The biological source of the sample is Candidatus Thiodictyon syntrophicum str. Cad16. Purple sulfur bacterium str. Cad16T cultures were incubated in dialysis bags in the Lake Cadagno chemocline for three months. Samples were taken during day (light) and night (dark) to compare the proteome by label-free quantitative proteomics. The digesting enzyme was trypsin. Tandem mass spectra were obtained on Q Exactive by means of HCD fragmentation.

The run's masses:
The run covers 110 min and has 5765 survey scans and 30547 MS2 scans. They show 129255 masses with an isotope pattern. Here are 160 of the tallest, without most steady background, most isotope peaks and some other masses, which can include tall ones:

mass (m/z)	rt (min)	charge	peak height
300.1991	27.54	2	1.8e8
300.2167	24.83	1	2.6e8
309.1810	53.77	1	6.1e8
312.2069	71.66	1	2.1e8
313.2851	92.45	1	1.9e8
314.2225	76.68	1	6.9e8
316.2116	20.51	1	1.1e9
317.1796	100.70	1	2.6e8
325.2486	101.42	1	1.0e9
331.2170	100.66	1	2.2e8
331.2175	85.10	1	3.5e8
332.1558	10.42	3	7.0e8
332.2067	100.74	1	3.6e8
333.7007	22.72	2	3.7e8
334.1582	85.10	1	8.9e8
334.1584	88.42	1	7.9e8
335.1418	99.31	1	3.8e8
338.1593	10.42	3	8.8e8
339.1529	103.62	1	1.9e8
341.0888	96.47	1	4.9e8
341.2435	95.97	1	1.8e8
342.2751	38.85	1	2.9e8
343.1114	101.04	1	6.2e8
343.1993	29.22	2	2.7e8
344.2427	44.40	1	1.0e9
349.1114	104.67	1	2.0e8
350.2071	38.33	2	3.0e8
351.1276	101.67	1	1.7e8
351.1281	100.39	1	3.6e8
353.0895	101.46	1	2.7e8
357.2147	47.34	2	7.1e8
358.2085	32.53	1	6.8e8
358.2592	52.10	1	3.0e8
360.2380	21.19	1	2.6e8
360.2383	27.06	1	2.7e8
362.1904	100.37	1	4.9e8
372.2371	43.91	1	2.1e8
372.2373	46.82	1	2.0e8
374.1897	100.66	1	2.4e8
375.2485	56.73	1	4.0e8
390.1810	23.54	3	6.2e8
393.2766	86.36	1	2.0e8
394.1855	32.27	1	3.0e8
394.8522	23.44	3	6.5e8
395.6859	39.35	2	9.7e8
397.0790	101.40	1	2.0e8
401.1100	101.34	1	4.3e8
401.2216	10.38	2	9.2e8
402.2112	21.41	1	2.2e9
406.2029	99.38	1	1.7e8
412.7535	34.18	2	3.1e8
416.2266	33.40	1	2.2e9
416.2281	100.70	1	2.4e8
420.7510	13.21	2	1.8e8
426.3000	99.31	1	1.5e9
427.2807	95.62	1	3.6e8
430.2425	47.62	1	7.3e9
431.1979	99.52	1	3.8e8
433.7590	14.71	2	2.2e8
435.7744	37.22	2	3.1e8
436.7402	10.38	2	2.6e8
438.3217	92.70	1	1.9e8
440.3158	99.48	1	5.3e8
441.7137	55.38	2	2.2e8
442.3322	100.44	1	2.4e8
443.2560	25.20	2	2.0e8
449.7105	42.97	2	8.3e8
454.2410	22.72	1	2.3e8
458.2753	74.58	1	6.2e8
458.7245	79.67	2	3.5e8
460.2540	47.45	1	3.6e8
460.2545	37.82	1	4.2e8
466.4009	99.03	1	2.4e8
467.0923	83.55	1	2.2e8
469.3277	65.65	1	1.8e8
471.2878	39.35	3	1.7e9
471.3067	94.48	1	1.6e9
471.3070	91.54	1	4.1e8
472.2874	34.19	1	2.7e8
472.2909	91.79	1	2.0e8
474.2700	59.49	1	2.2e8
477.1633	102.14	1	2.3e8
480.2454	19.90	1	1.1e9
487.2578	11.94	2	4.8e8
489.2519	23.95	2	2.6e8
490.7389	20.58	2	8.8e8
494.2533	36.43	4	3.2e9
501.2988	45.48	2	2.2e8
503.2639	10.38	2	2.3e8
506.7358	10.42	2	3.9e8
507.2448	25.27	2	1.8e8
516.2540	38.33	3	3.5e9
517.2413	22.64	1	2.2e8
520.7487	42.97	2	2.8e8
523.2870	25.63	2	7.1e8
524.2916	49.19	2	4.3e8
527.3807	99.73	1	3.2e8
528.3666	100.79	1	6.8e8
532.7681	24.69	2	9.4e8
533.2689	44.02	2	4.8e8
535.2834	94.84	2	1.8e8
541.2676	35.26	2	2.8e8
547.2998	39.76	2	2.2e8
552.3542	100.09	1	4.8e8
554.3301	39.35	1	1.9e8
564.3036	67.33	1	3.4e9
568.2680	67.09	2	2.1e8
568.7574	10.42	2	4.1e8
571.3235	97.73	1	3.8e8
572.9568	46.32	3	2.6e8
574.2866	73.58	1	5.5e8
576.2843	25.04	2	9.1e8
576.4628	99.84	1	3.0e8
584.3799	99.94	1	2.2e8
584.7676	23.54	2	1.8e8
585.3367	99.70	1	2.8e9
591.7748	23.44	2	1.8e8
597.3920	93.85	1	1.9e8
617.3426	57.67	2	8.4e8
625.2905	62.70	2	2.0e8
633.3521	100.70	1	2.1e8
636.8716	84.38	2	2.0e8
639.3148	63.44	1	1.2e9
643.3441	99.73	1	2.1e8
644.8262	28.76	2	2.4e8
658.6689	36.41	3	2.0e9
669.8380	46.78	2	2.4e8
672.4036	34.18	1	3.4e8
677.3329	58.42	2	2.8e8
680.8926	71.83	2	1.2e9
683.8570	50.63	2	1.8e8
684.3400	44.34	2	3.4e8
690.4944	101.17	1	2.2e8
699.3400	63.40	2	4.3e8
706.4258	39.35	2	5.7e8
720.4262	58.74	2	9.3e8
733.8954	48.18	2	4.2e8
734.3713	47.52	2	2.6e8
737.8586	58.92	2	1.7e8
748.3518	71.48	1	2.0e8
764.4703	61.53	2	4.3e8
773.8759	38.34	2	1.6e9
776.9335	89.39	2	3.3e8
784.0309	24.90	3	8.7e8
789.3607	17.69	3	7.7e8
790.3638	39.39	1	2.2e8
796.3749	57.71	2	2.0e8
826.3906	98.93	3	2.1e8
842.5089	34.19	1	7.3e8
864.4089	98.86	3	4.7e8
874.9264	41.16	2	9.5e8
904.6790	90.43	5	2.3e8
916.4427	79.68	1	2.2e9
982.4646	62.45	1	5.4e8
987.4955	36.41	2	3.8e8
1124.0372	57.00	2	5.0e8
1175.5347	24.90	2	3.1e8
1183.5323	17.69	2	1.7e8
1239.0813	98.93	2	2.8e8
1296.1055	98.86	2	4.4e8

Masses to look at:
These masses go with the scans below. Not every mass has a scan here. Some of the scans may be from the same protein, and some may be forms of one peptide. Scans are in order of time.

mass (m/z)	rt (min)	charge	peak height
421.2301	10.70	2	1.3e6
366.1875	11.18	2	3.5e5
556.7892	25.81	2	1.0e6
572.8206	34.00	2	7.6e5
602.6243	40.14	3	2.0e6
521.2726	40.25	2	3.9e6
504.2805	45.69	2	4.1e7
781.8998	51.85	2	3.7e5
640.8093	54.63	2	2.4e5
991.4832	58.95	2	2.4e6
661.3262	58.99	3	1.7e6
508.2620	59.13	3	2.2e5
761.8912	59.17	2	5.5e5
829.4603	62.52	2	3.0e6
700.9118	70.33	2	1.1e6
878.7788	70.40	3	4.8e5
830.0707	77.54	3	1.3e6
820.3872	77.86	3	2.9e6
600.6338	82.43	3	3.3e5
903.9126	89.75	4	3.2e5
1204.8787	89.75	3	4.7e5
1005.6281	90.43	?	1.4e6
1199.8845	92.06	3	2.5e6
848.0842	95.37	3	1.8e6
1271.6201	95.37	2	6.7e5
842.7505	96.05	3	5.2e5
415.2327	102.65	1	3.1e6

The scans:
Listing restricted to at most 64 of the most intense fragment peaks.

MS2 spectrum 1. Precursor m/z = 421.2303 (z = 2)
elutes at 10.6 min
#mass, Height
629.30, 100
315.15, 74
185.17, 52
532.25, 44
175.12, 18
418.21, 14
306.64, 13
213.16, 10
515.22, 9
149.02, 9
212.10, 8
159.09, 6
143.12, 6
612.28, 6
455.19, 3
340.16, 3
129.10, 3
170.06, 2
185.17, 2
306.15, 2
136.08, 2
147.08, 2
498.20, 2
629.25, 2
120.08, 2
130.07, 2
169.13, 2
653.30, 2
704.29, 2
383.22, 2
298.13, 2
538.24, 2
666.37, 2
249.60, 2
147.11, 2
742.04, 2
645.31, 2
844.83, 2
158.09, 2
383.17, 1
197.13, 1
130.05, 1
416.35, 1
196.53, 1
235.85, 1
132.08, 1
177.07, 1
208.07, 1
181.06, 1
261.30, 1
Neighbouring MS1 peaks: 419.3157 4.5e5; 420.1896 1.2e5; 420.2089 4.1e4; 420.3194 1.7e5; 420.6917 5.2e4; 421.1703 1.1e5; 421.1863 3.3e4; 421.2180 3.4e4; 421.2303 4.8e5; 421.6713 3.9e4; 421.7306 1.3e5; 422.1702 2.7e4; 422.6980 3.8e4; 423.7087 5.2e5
Labelled peaks:
ion	m/z
y1-NH3	158.09
internal VP-CO	169.13
y1	175.12
a2	185.17
internal VP	197.13
internal PN	212.10
b2	213.16
y5-H2O 2+	306.15
y5-NH3 2+	306.64
y5 2+	315.15
internal PNQ	340.16
y3	418.21
internal PNQD	455.19
y4-NH3	515.22
y4	532.25
y5-NH3	612.28
y5	629.30
Sequences that fit:
#1 LVPNQDR, confident, 98%
Source protein: SD-repeat containing protein B domain-containing protein (THSYN_24390, A0A2K8UDV8, Candidatus Thiodictyon)

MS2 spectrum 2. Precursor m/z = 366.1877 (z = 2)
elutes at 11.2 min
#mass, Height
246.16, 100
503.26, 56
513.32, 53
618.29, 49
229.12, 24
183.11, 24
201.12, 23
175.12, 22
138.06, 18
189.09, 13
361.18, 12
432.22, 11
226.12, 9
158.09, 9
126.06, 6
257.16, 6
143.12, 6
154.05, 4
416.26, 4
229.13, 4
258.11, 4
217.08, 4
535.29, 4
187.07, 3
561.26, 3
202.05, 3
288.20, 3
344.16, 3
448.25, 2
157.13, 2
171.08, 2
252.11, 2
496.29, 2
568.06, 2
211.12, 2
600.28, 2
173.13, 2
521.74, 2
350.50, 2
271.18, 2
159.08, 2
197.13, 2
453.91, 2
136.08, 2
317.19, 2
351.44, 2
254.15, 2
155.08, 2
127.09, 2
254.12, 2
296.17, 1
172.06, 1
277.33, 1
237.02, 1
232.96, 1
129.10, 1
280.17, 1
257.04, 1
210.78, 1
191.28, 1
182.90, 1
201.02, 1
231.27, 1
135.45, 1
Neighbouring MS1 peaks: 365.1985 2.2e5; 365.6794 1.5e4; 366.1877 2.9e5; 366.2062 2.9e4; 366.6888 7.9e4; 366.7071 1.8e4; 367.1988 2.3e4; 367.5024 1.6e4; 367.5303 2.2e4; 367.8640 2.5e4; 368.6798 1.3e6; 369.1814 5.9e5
Labelled peaks:
ion	m/z
y1-NH3	158.09
internal DA-CO	159.08
y1	175.12
internal DA	187.07
a2	201.12
b2	229.12
y2-NH3	229.13
y2	246.16
internal DAA	258.11
y3-NH3	344.16
y3	361.18
y4	432.22
y5	503.26
y6-H2O	600.28
y6	618.29
Sequences that fit:
#1 LDAADAR, confident, 99%
Source protein: Efflux transporter periplasmic adaptor subunit (THSYN_18050, A0A2K8UAP2, Candidatus Thiodictyon)

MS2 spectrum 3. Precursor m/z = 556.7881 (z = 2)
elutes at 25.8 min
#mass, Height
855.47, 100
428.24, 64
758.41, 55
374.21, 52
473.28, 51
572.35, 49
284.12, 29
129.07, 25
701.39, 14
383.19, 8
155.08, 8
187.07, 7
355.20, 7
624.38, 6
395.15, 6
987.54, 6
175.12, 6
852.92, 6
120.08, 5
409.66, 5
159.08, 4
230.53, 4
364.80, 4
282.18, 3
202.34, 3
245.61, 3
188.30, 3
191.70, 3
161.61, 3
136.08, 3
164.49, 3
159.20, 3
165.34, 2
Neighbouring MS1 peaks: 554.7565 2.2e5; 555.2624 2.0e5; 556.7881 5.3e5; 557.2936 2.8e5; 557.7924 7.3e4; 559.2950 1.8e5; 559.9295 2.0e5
Labelled peaks:
ion	m/z
b2	129.07
internal PG	155.08
internal GE-CO	159.08
y1	175.12
internal GE	187.07
internal EPG	284.12
y4	374.21
internal PGEV	383.19
y9 2+	428.24
y5	473.28
y6	572.35
y7	701.39
y8	758.41
y9	855.47
Sequences that fit:
#1 GAEPGEVVAAGR, confident, 99%
Source protein: Efflux transporter periplasmic adaptor subunit (THSYN_18050, A0A2K8UAP2, Candidatus Thiodictyon)

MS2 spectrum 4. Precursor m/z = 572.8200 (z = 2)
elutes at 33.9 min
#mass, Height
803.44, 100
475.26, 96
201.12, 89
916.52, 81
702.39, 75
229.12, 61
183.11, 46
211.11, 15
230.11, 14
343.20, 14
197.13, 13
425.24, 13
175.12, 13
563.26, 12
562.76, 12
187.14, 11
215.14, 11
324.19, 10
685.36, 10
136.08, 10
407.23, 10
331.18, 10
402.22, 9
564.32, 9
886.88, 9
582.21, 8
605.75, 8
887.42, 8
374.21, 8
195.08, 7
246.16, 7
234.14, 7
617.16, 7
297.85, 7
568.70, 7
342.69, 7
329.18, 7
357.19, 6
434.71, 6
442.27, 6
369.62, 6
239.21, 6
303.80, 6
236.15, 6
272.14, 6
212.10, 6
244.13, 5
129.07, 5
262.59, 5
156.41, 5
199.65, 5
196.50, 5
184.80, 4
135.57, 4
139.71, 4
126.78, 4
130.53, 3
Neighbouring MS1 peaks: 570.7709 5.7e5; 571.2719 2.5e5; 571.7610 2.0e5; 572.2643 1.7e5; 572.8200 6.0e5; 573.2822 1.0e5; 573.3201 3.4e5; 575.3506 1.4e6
Labelled peaks:
ion	m/z
y1	175.12
internal LT-CO	187.14
internal LT-H2O	197.13
a2	201.12
b2-H2O	211.11
internal TQ-H2O	212.10
internal LT	215.14
b2	229.12
internal TQ	230.11
y2	246.16
b3-H2O	324.19
internal TQV	329.18
y6-H2O 2+	342.69
internal LTQ	343.20
y3-NH3	357.19
y3	374.21
y7 2+	402.22
b4-H2O	425.24
internal VLTQ	442.27
y4	475.26
y6-NH3	685.36
y6	702.39
y7	803.44
y8	916.52
Sequences that fit:
#1 EVLTQVTQAR, confident, 99%
Source protein: LemA family protein (THSYN_29565, A0A2K8UHT9, Candidatus Thiodictyon)

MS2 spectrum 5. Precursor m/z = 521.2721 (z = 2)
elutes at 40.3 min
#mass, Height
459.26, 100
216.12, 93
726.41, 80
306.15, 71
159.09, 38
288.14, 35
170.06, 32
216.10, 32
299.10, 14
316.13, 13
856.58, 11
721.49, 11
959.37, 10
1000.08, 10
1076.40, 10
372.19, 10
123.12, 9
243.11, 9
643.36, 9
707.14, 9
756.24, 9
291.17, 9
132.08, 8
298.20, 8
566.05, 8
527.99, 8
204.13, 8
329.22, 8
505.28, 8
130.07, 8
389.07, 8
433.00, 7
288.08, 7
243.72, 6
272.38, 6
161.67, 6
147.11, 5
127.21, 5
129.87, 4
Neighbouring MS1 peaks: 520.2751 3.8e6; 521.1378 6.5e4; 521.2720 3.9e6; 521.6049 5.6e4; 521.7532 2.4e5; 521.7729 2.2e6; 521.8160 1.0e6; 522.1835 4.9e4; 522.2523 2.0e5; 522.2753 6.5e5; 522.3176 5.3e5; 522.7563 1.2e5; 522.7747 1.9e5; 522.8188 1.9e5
Labelled peaks:
ion	m/z
y1	147.11
Imm-W	159.09
y2	204.13
y3	291.17
b2	316.13
y5	459.26
y8	726.41
Sequences that fit:
#1 WEGPLPASGK, confident, 99%
Source protein: G-type lysozyme inhibitor (THSYN_02185, A0A2K8U2S4, Candidatus Thiodictyon)

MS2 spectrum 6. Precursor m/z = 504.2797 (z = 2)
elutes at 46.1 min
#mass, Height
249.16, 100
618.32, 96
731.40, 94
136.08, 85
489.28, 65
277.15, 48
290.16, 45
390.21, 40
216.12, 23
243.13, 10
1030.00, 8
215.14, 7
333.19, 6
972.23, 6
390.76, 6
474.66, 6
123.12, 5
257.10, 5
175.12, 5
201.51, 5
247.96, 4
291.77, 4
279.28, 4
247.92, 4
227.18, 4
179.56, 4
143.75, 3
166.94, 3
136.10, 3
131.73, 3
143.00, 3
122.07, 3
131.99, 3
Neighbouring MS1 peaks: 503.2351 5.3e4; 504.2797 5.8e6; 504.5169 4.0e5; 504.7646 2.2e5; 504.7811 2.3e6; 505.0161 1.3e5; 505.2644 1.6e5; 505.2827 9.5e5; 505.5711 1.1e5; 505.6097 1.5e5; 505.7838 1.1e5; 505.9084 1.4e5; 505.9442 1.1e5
Labelled peaks:
ion	m/z
Imm-Y	136.08
y1	175.12
internal IE-CO	215.14
internal LI	227.18
internal IE	243.13
a2	249.16
b2	277.15
y3	333.19
y4	390.21
y5	489.28
y6	618.32
y7	731.40
Sequences that fit:
#1 YLIEVGGTR, confident, 99%
Source protein: G-type lysozyme inhibitor (THSYN_02185, A0A2K8U2S4, Candidatus Thiodictyon)

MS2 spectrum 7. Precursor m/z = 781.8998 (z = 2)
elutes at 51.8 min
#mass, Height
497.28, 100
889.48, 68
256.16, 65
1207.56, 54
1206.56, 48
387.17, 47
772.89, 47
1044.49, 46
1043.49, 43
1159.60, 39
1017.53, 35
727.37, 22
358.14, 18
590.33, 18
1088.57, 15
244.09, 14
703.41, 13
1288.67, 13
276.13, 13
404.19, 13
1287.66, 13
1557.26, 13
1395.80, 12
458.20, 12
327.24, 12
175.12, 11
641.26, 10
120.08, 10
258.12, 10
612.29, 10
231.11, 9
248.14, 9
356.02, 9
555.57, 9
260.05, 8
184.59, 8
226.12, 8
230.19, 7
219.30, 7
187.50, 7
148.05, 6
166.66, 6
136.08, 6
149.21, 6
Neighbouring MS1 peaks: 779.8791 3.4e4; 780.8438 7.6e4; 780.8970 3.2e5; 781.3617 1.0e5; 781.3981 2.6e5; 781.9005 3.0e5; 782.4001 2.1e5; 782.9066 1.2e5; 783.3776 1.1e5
Labelled peaks:
ion	m/z
Imm-F	120.08
y1	175.12
a2	248.14
b2-H2O	258.12
b2	276.13
b3-NH3	387.17
b3	404.19
b4-NH3	458.20
y6	590.33
y7	703.41
prec-H2O 2+	772.89
y9	889.48
y10	1017.53
y11	1088.57
y12	1159.60
y13	1287.66
y13 M+1	1288.67
Sequences that fit:
#1 QFQAAQGELGSALSR, confident, 99%
Source protein: LemA family protein (THSYN_29565, A0A2K8UHT9, Candidatus Thiodictyon)

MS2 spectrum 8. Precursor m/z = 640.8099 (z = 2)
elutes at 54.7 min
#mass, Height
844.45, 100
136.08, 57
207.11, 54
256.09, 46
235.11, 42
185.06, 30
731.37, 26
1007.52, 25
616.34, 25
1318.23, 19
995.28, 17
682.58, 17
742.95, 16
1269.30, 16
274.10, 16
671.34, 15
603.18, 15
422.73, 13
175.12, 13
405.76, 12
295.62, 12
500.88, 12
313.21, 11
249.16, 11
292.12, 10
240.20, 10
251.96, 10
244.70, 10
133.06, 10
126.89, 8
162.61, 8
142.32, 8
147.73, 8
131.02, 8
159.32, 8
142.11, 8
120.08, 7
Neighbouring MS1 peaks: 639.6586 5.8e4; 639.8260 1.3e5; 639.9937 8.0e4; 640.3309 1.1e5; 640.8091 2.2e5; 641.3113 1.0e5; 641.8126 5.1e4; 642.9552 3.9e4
Labelled peaks:
ion	m/z
Imm-Y	136.08
y1	175.12
b2-H2O	185.06
internal AY-CO	207.11
internal AY	235.11
b3-H2O	256.09
b3	274.10
y7 2+	422.73
y5	616.34
y6	731.37
y7	844.45
y8	1007.52
Sequences that fit:
#1 DSAYLDNDVIR, confident, 99%
Source protein: SD-repeat containing protein B domain-containing protein (THSYN_24390, A0A2K8UDV8, Candidatus Thiodictyon)

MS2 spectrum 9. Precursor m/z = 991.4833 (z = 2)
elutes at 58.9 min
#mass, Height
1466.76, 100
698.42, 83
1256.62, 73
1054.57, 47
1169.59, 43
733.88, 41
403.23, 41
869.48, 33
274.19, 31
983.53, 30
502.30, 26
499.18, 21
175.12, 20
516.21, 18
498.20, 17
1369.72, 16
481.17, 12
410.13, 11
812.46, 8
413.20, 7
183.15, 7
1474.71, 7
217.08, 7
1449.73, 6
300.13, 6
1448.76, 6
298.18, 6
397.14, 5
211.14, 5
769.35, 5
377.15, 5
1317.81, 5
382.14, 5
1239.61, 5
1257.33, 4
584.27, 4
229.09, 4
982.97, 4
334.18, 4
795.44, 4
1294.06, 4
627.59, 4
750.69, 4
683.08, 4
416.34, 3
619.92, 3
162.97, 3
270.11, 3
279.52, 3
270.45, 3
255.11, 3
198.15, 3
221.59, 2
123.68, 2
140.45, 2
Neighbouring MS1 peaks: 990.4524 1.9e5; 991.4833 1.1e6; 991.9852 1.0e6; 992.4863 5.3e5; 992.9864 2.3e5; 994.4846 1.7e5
Labelled peaks:
ion	m/z
y1	175.12
internal PL-CO	183.15
internal PL	211.14
b2	217.08
internal GGN	229.09
b3-H2O	270.11
y2	274.19
internal PLS	298.18
internal AGGN	300.13
y3	403.23
internal PLSD	413.20
b6-H2O	498.20
b6-NH3	499.18
y4	502.30
b6	516.21
y6	698.42
y14 2+	733.88
y7-NH3	795.44
y7	812.46
y8	869.48
prec-NH3 2+	982.97
y9	983.53
y10	1054.57
y11	1169.59
y12-NH3	1239.61
y12	1256.62
y13	1369.72
y14-H2O	1448.76
y14-NH3	1449.73
y14	1466.76
Sequences that fit:
#1 TDAGGNPLSDANGNPVVEVR, confident, 99%
Source protein: SD-repeat containing protein B domain-containing protein (THSYN_24390, A0A2K8UDV8, Candidatus Thiodictyon)

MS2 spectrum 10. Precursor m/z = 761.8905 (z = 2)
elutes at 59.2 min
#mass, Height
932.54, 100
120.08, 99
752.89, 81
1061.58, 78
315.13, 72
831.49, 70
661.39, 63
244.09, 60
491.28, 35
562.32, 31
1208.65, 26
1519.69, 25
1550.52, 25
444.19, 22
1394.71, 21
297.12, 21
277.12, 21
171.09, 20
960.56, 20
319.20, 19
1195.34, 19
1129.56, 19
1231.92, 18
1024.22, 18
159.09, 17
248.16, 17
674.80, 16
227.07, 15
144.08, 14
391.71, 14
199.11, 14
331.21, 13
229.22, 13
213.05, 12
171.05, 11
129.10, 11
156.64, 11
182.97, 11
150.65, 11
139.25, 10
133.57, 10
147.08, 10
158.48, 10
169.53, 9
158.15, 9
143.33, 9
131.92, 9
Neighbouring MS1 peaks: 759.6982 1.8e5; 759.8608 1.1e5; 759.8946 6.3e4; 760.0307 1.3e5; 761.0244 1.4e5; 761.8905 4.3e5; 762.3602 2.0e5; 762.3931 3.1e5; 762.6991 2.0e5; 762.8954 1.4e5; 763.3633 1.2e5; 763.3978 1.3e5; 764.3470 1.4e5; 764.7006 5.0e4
Labelled peaks:
ion	m/z
Imm-F	120.08
y1-H2O	129.10
b2-NH3	227.07
b2	244.09
y2	248.16
internal FE	277.12
b3-H2O	297.12
b3	315.13
y3	319.20
b4-H2O	444.19
y5	491.28
y6	562.32
y7	661.39
prec-H2O 2+	752.89
y9	831.49
y10	932.54
y11	1061.58
y12	1208.65
y14	1394.71
Sequences that fit:
#1 QDAFETGIVAATATK, confident, 99%
Source protein: SD-repeat containing protein B domain-containing protein (THSYN_24390, A0A2K8UDV8, Candidatus Thiodictyon)

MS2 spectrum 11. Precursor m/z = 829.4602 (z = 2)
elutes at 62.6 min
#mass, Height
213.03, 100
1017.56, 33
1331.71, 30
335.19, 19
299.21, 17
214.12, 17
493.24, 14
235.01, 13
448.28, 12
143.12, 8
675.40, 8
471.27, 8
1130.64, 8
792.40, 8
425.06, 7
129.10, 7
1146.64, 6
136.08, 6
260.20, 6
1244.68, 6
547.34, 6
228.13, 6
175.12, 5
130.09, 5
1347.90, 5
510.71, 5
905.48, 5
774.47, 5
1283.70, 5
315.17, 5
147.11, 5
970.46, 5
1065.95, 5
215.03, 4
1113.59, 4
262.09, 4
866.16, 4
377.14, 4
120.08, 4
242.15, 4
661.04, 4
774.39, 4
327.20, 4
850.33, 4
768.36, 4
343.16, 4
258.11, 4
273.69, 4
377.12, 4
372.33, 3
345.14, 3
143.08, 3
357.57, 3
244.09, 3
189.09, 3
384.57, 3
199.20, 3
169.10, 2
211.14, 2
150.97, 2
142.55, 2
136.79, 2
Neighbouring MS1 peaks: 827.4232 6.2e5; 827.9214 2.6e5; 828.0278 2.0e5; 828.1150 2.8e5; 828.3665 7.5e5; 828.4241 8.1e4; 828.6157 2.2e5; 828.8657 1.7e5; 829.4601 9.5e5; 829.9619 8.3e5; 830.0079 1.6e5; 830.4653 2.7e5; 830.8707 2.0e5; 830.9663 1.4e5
Labelled peaks:
ion	m/z
a2	129.10
y1-NH3	130.09
y1	147.11
b3	214.12
internal GGI	228.13
a4	299.21
internal ISN	315.17
b4	327.20
y3	335.19
internal NEV	343.16
y4	448.28
y5	547.34
y6	675.40
y7	774.47
y9	1017.56
y10	1130.64
y11	1244.68
y12	1331.71
Sequences that fit:
#1 VGGISNINEVQVLSTK, confident, 99%
Source protein: SD-repeat containing protein B domain-containing protein (THSYN_24390, A0A2K8UDV8, Candidatus Thiodictyon)

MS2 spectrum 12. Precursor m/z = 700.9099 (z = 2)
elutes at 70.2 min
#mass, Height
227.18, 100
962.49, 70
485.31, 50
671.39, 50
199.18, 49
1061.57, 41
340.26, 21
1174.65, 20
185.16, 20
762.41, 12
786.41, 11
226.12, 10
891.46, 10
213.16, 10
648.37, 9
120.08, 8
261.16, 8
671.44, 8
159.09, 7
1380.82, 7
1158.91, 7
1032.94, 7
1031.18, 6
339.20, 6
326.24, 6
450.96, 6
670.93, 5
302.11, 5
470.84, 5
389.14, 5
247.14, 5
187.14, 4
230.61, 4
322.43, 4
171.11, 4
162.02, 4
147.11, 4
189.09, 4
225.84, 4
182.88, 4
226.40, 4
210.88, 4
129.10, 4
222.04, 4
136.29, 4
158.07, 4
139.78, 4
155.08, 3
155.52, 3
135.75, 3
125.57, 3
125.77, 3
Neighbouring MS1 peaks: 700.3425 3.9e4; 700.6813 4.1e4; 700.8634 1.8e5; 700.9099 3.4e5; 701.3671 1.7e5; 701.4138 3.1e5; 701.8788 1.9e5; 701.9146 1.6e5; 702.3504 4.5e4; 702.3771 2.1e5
Labelled peaks:
ion	m/z
y1-H2O	129.10
y1	147.11
internal VA	171.11
internal LV-CO	185.16
a2	199.18
internal LV	213.16
internal PQ	226.12
b2	227.18
internal LLV	326.24
internal PQL	339.20
b3	340.26
y4	485.31
y5	648.37
y6	762.41
y7	891.46
y8	962.49
y9	1061.57
y10	1174.65
Sequences that fit:
#1 LLLVAENYPQLK, confident, 99%
Source protein: LemA family protein (THSYN_29565, A0A2K8UHT9, Candidatus Thiodictyon)

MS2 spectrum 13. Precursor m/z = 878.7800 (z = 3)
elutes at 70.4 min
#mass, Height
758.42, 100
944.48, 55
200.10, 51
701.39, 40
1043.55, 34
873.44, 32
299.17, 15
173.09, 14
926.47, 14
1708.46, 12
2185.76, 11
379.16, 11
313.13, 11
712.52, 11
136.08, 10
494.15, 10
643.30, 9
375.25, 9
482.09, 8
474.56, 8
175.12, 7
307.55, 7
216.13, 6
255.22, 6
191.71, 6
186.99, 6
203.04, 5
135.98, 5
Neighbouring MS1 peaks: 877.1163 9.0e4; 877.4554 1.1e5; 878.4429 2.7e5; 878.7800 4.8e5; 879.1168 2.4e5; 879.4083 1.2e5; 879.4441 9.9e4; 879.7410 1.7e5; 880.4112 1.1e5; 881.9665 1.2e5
Labelled peaks:
ion	m/z
Imm-Y	136.08
internal AT	173.09
y1	175.12
b2	200.10
b3	299.17
internal YTN	379.16
y7	701.39
y8	758.42
y9	873.44
y10-H2O	926.47
y10	944.48
y11	1043.55
Sequences that fit:
#1 AQVATAENNLSYTNLVADGPGTVTAR picked at isotope +1, fairly confident, 85%
Source protein: Efflux transporter periplasmic adaptor subunit (THSYN_18050, A0A2K8UAP2, Candidatus Thiodictyon)

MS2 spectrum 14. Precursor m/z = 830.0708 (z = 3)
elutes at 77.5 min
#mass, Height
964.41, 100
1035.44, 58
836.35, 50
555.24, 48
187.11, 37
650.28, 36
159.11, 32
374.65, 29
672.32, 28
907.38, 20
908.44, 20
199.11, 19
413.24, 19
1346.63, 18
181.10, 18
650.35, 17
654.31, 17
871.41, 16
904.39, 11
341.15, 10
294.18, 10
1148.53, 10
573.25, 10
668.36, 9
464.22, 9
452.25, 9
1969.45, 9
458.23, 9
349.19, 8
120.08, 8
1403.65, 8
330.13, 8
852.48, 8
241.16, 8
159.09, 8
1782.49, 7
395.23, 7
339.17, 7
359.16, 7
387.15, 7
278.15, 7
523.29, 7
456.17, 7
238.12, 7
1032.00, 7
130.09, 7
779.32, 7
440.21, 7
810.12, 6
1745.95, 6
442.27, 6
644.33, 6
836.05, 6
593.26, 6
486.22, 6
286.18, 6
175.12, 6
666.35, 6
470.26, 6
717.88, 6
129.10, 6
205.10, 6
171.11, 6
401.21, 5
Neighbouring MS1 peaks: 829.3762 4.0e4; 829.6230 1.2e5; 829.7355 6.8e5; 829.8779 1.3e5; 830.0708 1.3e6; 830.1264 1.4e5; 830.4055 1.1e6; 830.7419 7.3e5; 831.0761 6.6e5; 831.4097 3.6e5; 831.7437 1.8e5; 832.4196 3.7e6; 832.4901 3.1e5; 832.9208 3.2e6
Labelled peaks:
ion	m/z
y1-H2O	129.10
y1-NH3	130.09
a2	159.11
internal PT-CO	171.11
internal PT-H2O	181.10
b2	187.11
internal PT	199.11
y2	278.15
b3	286.18
internal VDD	330.13
y3	349.19
internal VDDG	387.15
b4	401.21
internal PTIT	413.24
y4	464.22
internal PTITG	470.26
b6-H2O	555.24
b6	573.25
y5	593.26
a7	644.33
y6	650.28
b7-H2O	654.31
b7	672.32
y7	779.32
y8	836.35
y9	907.38
y19 2+	908.44
y10	964.41
y11	1035.44
y12	1148.53
y14	1346.63
y15	1403.65
Sequences that fit:
#1 SVVDDGVPTITGPTLAGAGEGEDAMK picked at isotope +1, confident, 98%
Source protein: G-type lysozyme inhibitor (THSYN_02185, A0A2K8U2S4, Candidatus Thiodictyon)

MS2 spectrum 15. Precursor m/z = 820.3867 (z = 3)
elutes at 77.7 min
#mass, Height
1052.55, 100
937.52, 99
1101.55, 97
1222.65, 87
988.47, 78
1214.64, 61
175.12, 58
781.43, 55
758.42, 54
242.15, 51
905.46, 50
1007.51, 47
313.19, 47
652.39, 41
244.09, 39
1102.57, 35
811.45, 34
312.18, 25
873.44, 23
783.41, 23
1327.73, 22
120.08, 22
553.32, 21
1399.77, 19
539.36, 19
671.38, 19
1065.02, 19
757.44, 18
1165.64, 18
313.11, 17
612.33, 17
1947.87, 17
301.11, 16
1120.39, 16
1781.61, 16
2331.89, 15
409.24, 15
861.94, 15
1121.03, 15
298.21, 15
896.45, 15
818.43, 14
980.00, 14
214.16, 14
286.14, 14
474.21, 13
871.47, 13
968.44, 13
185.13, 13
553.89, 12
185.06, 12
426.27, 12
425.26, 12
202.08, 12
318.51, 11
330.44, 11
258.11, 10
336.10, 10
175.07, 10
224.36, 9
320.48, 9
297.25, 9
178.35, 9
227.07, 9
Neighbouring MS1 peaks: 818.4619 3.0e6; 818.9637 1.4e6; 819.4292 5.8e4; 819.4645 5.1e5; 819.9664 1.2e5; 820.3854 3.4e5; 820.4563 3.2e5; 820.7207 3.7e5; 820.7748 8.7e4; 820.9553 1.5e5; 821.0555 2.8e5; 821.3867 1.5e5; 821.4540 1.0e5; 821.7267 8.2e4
Labelled peaks:
ion	m/z
Imm-F	120.08
a2	175.07
y1	175.12
b2-H2O	185.06
internal QL-CO	214.16
internal QL	242.15
internal QD	244.09
internal GDL	286.14
internal QDG	301.11
y2	312.18
b3-H2O	313.11
y3	425.26
y4	553.32
y5	652.39
y6	781.43
y16 2+	818.43
y17 2+	861.94
y18-H2O 2+	896.45
y18 2+	905.46
y8	937.52
y20 2+	1007.51
y9	1052.55
y21 2+	1065.02
y10	1165.64
y11	1222.65
Sequences that fit:
#1 DSQDGFSSAGGDLGLDGVEVQLHR, confident, 99%
Source protein: SD-repeat containing protein B domain-containing protein (THSYN_24390, A0A2K8UDV8, Candidatus Thiodictyon)

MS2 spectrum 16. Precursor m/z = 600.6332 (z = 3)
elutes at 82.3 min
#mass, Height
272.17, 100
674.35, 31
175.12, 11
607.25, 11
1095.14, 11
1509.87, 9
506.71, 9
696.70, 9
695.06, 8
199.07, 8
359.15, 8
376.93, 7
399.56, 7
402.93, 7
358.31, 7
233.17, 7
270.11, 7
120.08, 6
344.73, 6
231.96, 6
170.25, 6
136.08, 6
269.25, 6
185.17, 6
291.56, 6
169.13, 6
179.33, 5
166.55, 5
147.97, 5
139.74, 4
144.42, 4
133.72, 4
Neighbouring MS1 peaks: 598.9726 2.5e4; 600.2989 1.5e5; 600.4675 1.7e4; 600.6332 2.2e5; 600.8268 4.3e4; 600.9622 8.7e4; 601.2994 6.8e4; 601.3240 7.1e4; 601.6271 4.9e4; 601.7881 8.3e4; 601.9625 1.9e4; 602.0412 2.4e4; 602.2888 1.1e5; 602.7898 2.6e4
Labelled peaks:
ion	m/z
y1	175.12
b2-H2O	199.07
b3-H2O	270.11
y2	272.17
b4	359.15
y6	674.35
Sequences that fit:
#1 DTAAADDPVAVVLSSDPR picked at isotope +1, tentative, 60%
Source protein: Efflux transporter periplasmic adaptor subunit (THSYN_18050, A0A2K8UAP2, Candidatus Thiodictyon), if the peptide is right

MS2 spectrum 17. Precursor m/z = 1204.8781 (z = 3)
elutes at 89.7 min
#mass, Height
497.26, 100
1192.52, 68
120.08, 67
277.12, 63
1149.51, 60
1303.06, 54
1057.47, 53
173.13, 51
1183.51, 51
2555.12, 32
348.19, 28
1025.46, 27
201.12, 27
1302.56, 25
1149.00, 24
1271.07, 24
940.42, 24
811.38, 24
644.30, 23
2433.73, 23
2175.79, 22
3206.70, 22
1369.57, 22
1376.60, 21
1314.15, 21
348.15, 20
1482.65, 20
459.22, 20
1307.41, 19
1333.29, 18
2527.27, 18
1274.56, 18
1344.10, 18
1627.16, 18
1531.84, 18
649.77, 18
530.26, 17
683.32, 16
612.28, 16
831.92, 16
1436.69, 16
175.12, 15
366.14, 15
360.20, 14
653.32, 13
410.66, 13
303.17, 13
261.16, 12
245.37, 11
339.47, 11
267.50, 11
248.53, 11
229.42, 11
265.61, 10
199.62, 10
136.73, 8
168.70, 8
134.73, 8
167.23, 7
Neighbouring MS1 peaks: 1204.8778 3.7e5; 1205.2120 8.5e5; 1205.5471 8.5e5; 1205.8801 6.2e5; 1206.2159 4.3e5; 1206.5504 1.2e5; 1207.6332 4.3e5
Labelled peaks:
ion	m/z
Imm-F	120.08
a2	173.13
y1	175.12
b2	201.12
internal LF	261.16
internal FE	277.12
internal FEA	348.15
b3	348.19
y3	360.20
b4-H2O	459.22
y4	497.26
b5-H2O	530.26
y5	612.28
b7-H2O	644.30
y11 2+	649.77
y6	683.32
y7	811.38
y8	940.42
y21 2+	1149.00
y21 2+ M+1	1149.51
y10	1183.51
y22 2+	1192.52
y24 2+	1302.56
y24 2+ M+1	1303.06
y12	1369.57
y13	1482.65
Sequences that fit:
#1 SLFEAGGSLFGYSPSPLGM(ox)TDIADQDEQADHNAR, fairly confident, 90%
Source protein: SD-repeat containing protein B domain-containing protein (THSYN_24390, A0A2K8UDV8, Candidatus Thiodictyon)

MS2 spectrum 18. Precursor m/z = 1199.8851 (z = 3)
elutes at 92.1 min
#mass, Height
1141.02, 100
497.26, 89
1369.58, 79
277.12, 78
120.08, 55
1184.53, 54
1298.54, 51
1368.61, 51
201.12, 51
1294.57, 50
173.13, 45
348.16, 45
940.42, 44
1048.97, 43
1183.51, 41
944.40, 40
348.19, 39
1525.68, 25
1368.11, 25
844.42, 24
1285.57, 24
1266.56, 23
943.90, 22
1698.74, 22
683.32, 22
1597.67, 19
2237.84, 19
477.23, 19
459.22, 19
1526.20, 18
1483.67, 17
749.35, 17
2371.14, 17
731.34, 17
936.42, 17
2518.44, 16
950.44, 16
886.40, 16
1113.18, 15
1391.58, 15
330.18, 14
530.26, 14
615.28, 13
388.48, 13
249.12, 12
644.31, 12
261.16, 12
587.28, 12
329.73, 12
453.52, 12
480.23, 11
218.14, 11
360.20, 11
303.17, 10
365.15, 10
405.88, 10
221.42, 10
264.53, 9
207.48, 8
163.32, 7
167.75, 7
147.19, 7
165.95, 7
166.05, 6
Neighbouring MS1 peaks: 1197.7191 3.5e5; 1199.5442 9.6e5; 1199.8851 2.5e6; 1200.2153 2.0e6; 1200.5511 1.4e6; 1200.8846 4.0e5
Labelled peaks:
ion	m/z
Imm-F	120.08
a2	173.13
b2	201.12
internal FE-CO	249.12
internal LF	261.16
internal FE	277.12
b3-H2O	330.18
internal FEA	348.16
b3	348.19
y3	360.20
b4-H2O	459.22
b4	477.23
y4-NH3	480.23
y4	497.26
b5-H2O	530.26
b6-H2O	587.28
internal PLGMTD	615.28
b7-H2O	644.31
y6	683.32
b8-H2O	731.34
b8	749.35
b9-H2O	844.42
y8	940.42
y17 2+	943.90
y17 2+ M+1	944.40
y19 2+	1048.97
y21 2+	1141.02
y10	1183.51
y22 2+	1184.53
y24-H2O 2+	1285.57
y24 2+	1294.57
y11	1298.54
y25 2+	1368.11
y25 2+ M+1	1368.61
y12	1369.58
y15	1698.74
Sequences that fit:
#1 SLFEAGGSLFGYSPSPLGMTDIADQDEQADHNAR picked at isotope +1, confident, 99%
Source protein: SD-repeat containing protein B domain-containing protein (THSYN_24390, A0A2K8UDV8, Candidatus Thiodictyon)

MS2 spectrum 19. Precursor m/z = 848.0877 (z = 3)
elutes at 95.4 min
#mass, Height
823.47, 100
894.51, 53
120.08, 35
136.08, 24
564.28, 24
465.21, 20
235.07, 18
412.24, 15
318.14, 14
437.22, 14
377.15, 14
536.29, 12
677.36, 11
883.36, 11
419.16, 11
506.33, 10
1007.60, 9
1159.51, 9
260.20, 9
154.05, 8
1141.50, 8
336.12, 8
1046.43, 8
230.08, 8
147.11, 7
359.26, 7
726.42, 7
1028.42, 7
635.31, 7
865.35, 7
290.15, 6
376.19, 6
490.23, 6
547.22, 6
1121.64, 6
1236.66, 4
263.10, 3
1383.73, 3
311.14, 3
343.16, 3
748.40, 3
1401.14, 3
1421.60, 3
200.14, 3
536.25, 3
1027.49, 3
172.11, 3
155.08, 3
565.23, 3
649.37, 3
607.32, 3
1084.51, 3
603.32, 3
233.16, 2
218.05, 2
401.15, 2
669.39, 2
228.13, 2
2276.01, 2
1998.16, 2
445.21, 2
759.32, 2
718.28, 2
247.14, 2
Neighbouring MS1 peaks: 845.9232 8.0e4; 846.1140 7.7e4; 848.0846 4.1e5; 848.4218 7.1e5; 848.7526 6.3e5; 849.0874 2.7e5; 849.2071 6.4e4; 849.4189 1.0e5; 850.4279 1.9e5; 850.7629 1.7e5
Labelled peaks:
ion	m/z
Imm-F	120.08
Imm-Y	136.08
y1	147.11
internal PG	155.08
internal NL-CO	200.14
internal NL	228.13
internal DN	230.08
b2	235.07
internal FV	247.14
y2	260.20
internal FD	263.10
internal FY	311.14
internal PGY	318.14
b3	336.12
internal DNL	343.16
y3	359.26
internal LFD	376.19
internal FDN	377.15
y7 2+	412.24
b4-H2O	419.16
internal PGYF	465.21
internal LFDN	490.23
y4	506.33
b5-H2O	547.22
internal PGYFV	564.28
b5	565.23
y5	669.39
internal PGYFVL	677.36
b8-H2O	718.28
y6	726.42
y7	823.47
b9-H2O	865.35
b9	883.36
y8	894.51
y9	1007.60
b10-H2O	1028.42
b10	1046.43
y10	1121.64
b11-H2O	1141.50
b11	1159.51
y11	1236.66
y12	1383.73
b13	1421.60
Sequences that fit:
#1 SM(ox)TTQGGGFYLFDNLAPGYFVLK, fairly confident, 90%
Source protein: SD-repeat containing protein B domain-containing protein (THSYN_24390, A0A2K8UDV8, Candidatus Thiodictyon)

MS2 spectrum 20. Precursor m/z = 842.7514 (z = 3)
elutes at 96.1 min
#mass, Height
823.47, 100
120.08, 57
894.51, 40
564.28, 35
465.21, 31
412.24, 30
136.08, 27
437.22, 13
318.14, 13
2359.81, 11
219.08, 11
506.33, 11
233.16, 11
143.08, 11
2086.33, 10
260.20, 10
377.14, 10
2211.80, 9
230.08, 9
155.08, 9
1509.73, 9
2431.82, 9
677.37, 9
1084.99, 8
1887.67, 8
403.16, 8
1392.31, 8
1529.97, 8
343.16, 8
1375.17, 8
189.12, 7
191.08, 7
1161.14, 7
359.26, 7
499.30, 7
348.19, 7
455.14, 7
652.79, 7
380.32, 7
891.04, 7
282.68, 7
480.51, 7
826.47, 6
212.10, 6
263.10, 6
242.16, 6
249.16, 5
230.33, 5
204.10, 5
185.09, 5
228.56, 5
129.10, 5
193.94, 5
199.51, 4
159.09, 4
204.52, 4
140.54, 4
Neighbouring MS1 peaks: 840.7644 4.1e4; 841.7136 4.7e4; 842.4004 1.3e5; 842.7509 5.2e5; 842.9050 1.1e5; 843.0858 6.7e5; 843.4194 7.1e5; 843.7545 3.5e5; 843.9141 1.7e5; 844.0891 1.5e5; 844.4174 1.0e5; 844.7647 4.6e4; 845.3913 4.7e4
Relative to scan 19, this peptide measures about 16.01 Da lighter. The peaks in common include scan 19's y2, y3, y4, y7, y7 2+ and y8.
Labelled peaks:
ion	m/z
Imm-F	120.08
y1-H2O	129.10
Imm-Y	136.08
internal PG	155.08
a2	191.08
b2	219.08
internal DN	230.08
y2	260.20
internal FD	263.10
internal PGY	318.14
internal DNL	343.16
y3	359.26
internal FDN	377.14
b4-H2O	403.16
y7 2+	412.24
internal PGYF	465.21
y4	506.33
internal PGYFV	564.28
y7	823.47
y8	894.51
Sequences that fit:
#1 SMTTQGGGFYLFDNLAPGYFVLK, fairly confident, 90%
Source protein: SD-repeat containing protein B domain-containing protein (THSYN_24390, A0A2K8UDV8, Candidatus Thiodictyon)

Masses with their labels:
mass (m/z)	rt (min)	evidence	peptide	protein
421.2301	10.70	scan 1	LVPNQDR	SD-repeat containing protein B domain-containing protein (A0A2K8UDV8)
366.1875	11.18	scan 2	LDAADAR	Efflux transporter periplasmic adaptor subunit (A0A2K8UAP2)
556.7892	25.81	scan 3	GAEPGEVVAAGR	Efflux transporter periplasmic adaptor subunit (A0A2K8UAP2)
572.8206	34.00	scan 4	EVLTQVTQAR	LemA family protein (A0A2K8UHT9)
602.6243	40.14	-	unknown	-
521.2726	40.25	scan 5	WEGPLPASGK	G-type lysozyme inhibitor (A0A2K8U2S4)
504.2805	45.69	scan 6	YLIEVGGTR	G-type lysozyme inhibitor (A0A2K8U2S4)
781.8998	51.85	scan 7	QFQAAQGELGSALSR	LemA family protein (A0A2K8UHT9)
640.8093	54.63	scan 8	DSAYLDNDVIR	SD-repeat containing protein B domain-containing protein (A0A2K8UDV8)
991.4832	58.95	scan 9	TDAGGNPLSDANGNPVVEVR	SD-repeat containing protein B domain-containing protein (A0A2K8UDV8)
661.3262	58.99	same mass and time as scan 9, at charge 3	TDAGGNPLSDANGNPVVEVR	SD-repeat containing protein B domain-containing protein (A0A2K8UDV8)
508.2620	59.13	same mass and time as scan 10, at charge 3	QDAFETGIVAATATK	SD-repeat containing protein B domain-containing protein (A0A2K8UDV8)
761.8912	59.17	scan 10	QDAFETGIVAATATK	SD-repeat containing protein B domain-containing protein (A0A2K8UDV8)
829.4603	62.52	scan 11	VGGISNINEVQVLSTK	SD-repeat containing protein B domain-containing protein (A0A2K8UDV8)
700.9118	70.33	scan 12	LLLVAENYPQLK	LemA family protein (A0A2K8UHT9)
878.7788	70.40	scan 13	AQVATAENNLSYTNLVADGPGTVTAR picked at isotope +1	Efflux transporter periplasmic adaptor subunit (A0A2K8UAP2)
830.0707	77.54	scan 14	SVVDDGVPTITGPTLAGAGEGEDAMK picked at isotope +1	G-type lysozyme inhibitor (A0A2K8U2S4)
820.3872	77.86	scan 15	DSQDGFSSAGGDLGLDGVEVQLHR	SD-repeat containing protein B domain-containing protein (A0A2K8UDV8)
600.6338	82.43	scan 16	DTAAADDPVAVVLSSDPR picked at isotope +1 (uncertain)	Efflux transporter periplasmic adaptor subunit (A0A2K8UAP2), if the peptide is right
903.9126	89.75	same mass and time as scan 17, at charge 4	SLFEAGGSLFGYSPSPLGM(ox)TDIADQDEQADHNAR	SD-repeat containing protein B domain-containing protein (A0A2K8UDV8)
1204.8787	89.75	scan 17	SLFEAGGSLFGYSPSPLGM(ox)TDIADQDEQADHNAR	SD-repeat containing protein B domain-containing protein (A0A2K8UDV8)
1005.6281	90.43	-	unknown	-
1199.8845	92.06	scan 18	SLFEAGGSLFGYSPSPLGMTDIADQDEQADHNAR picked at isotope +1	SD-repeat containing protein B domain-containing protein (A0A2K8UDV8)
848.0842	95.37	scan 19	SM(ox)TTQGGGFYLFDNLAPGYFVLK	SD-repeat containing protein B domain-containing protein (A0A2K8UDV8)
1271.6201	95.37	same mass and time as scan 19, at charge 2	SM(ox)TTQGGGFYLFDNLAPGYFVLK	SD-repeat containing protein B domain-containing protein (A0A2K8UDV8)
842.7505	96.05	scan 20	SMTTQGGGFYLFDNLAPGYFVLK	SD-repeat containing protein B domain-containing protein (A0A2K8UDV8)
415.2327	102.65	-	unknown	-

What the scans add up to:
- Scans 1, 8, 9, 10, 11, 15, 17, 18, 19 and 20: 8 peptides of SD-repeat containing protein B domain-containing protein (THSYN_24390, A0A2K8UDV8, Candidatus Thiodictyon). These scans cover residues 1173-1206, 1283-1349, 1478-1492, 1507-1513 and 1564-1590 of its 1734 residues.
- Scans 2, 3 and 13: 3 peptides of Efflux transporter periplasmic adaptor subunit (THSYN_18050, A0A2K8UAP2, Candidatus Thiodictyon). These scans cover residues 126-132 and 192-229 of its 441 residues. Scan 16 may belong here too.
- Scans 4, 7 and 12: 3 peptides of LemA family protein (THSYN_29565, A0A2K8UHT9, Candidatus Thiodictyon). These scans cover residues 67-76 and 97-123 of its 203 residues.
- Scans 5, 6 and 14: 3 peptides of G-type lysozyme inhibitor (THSYN_02185, A0A2K8U2S4, Candidatus Thiodictyon). These scans cover residues 83-127 of its 139 residues.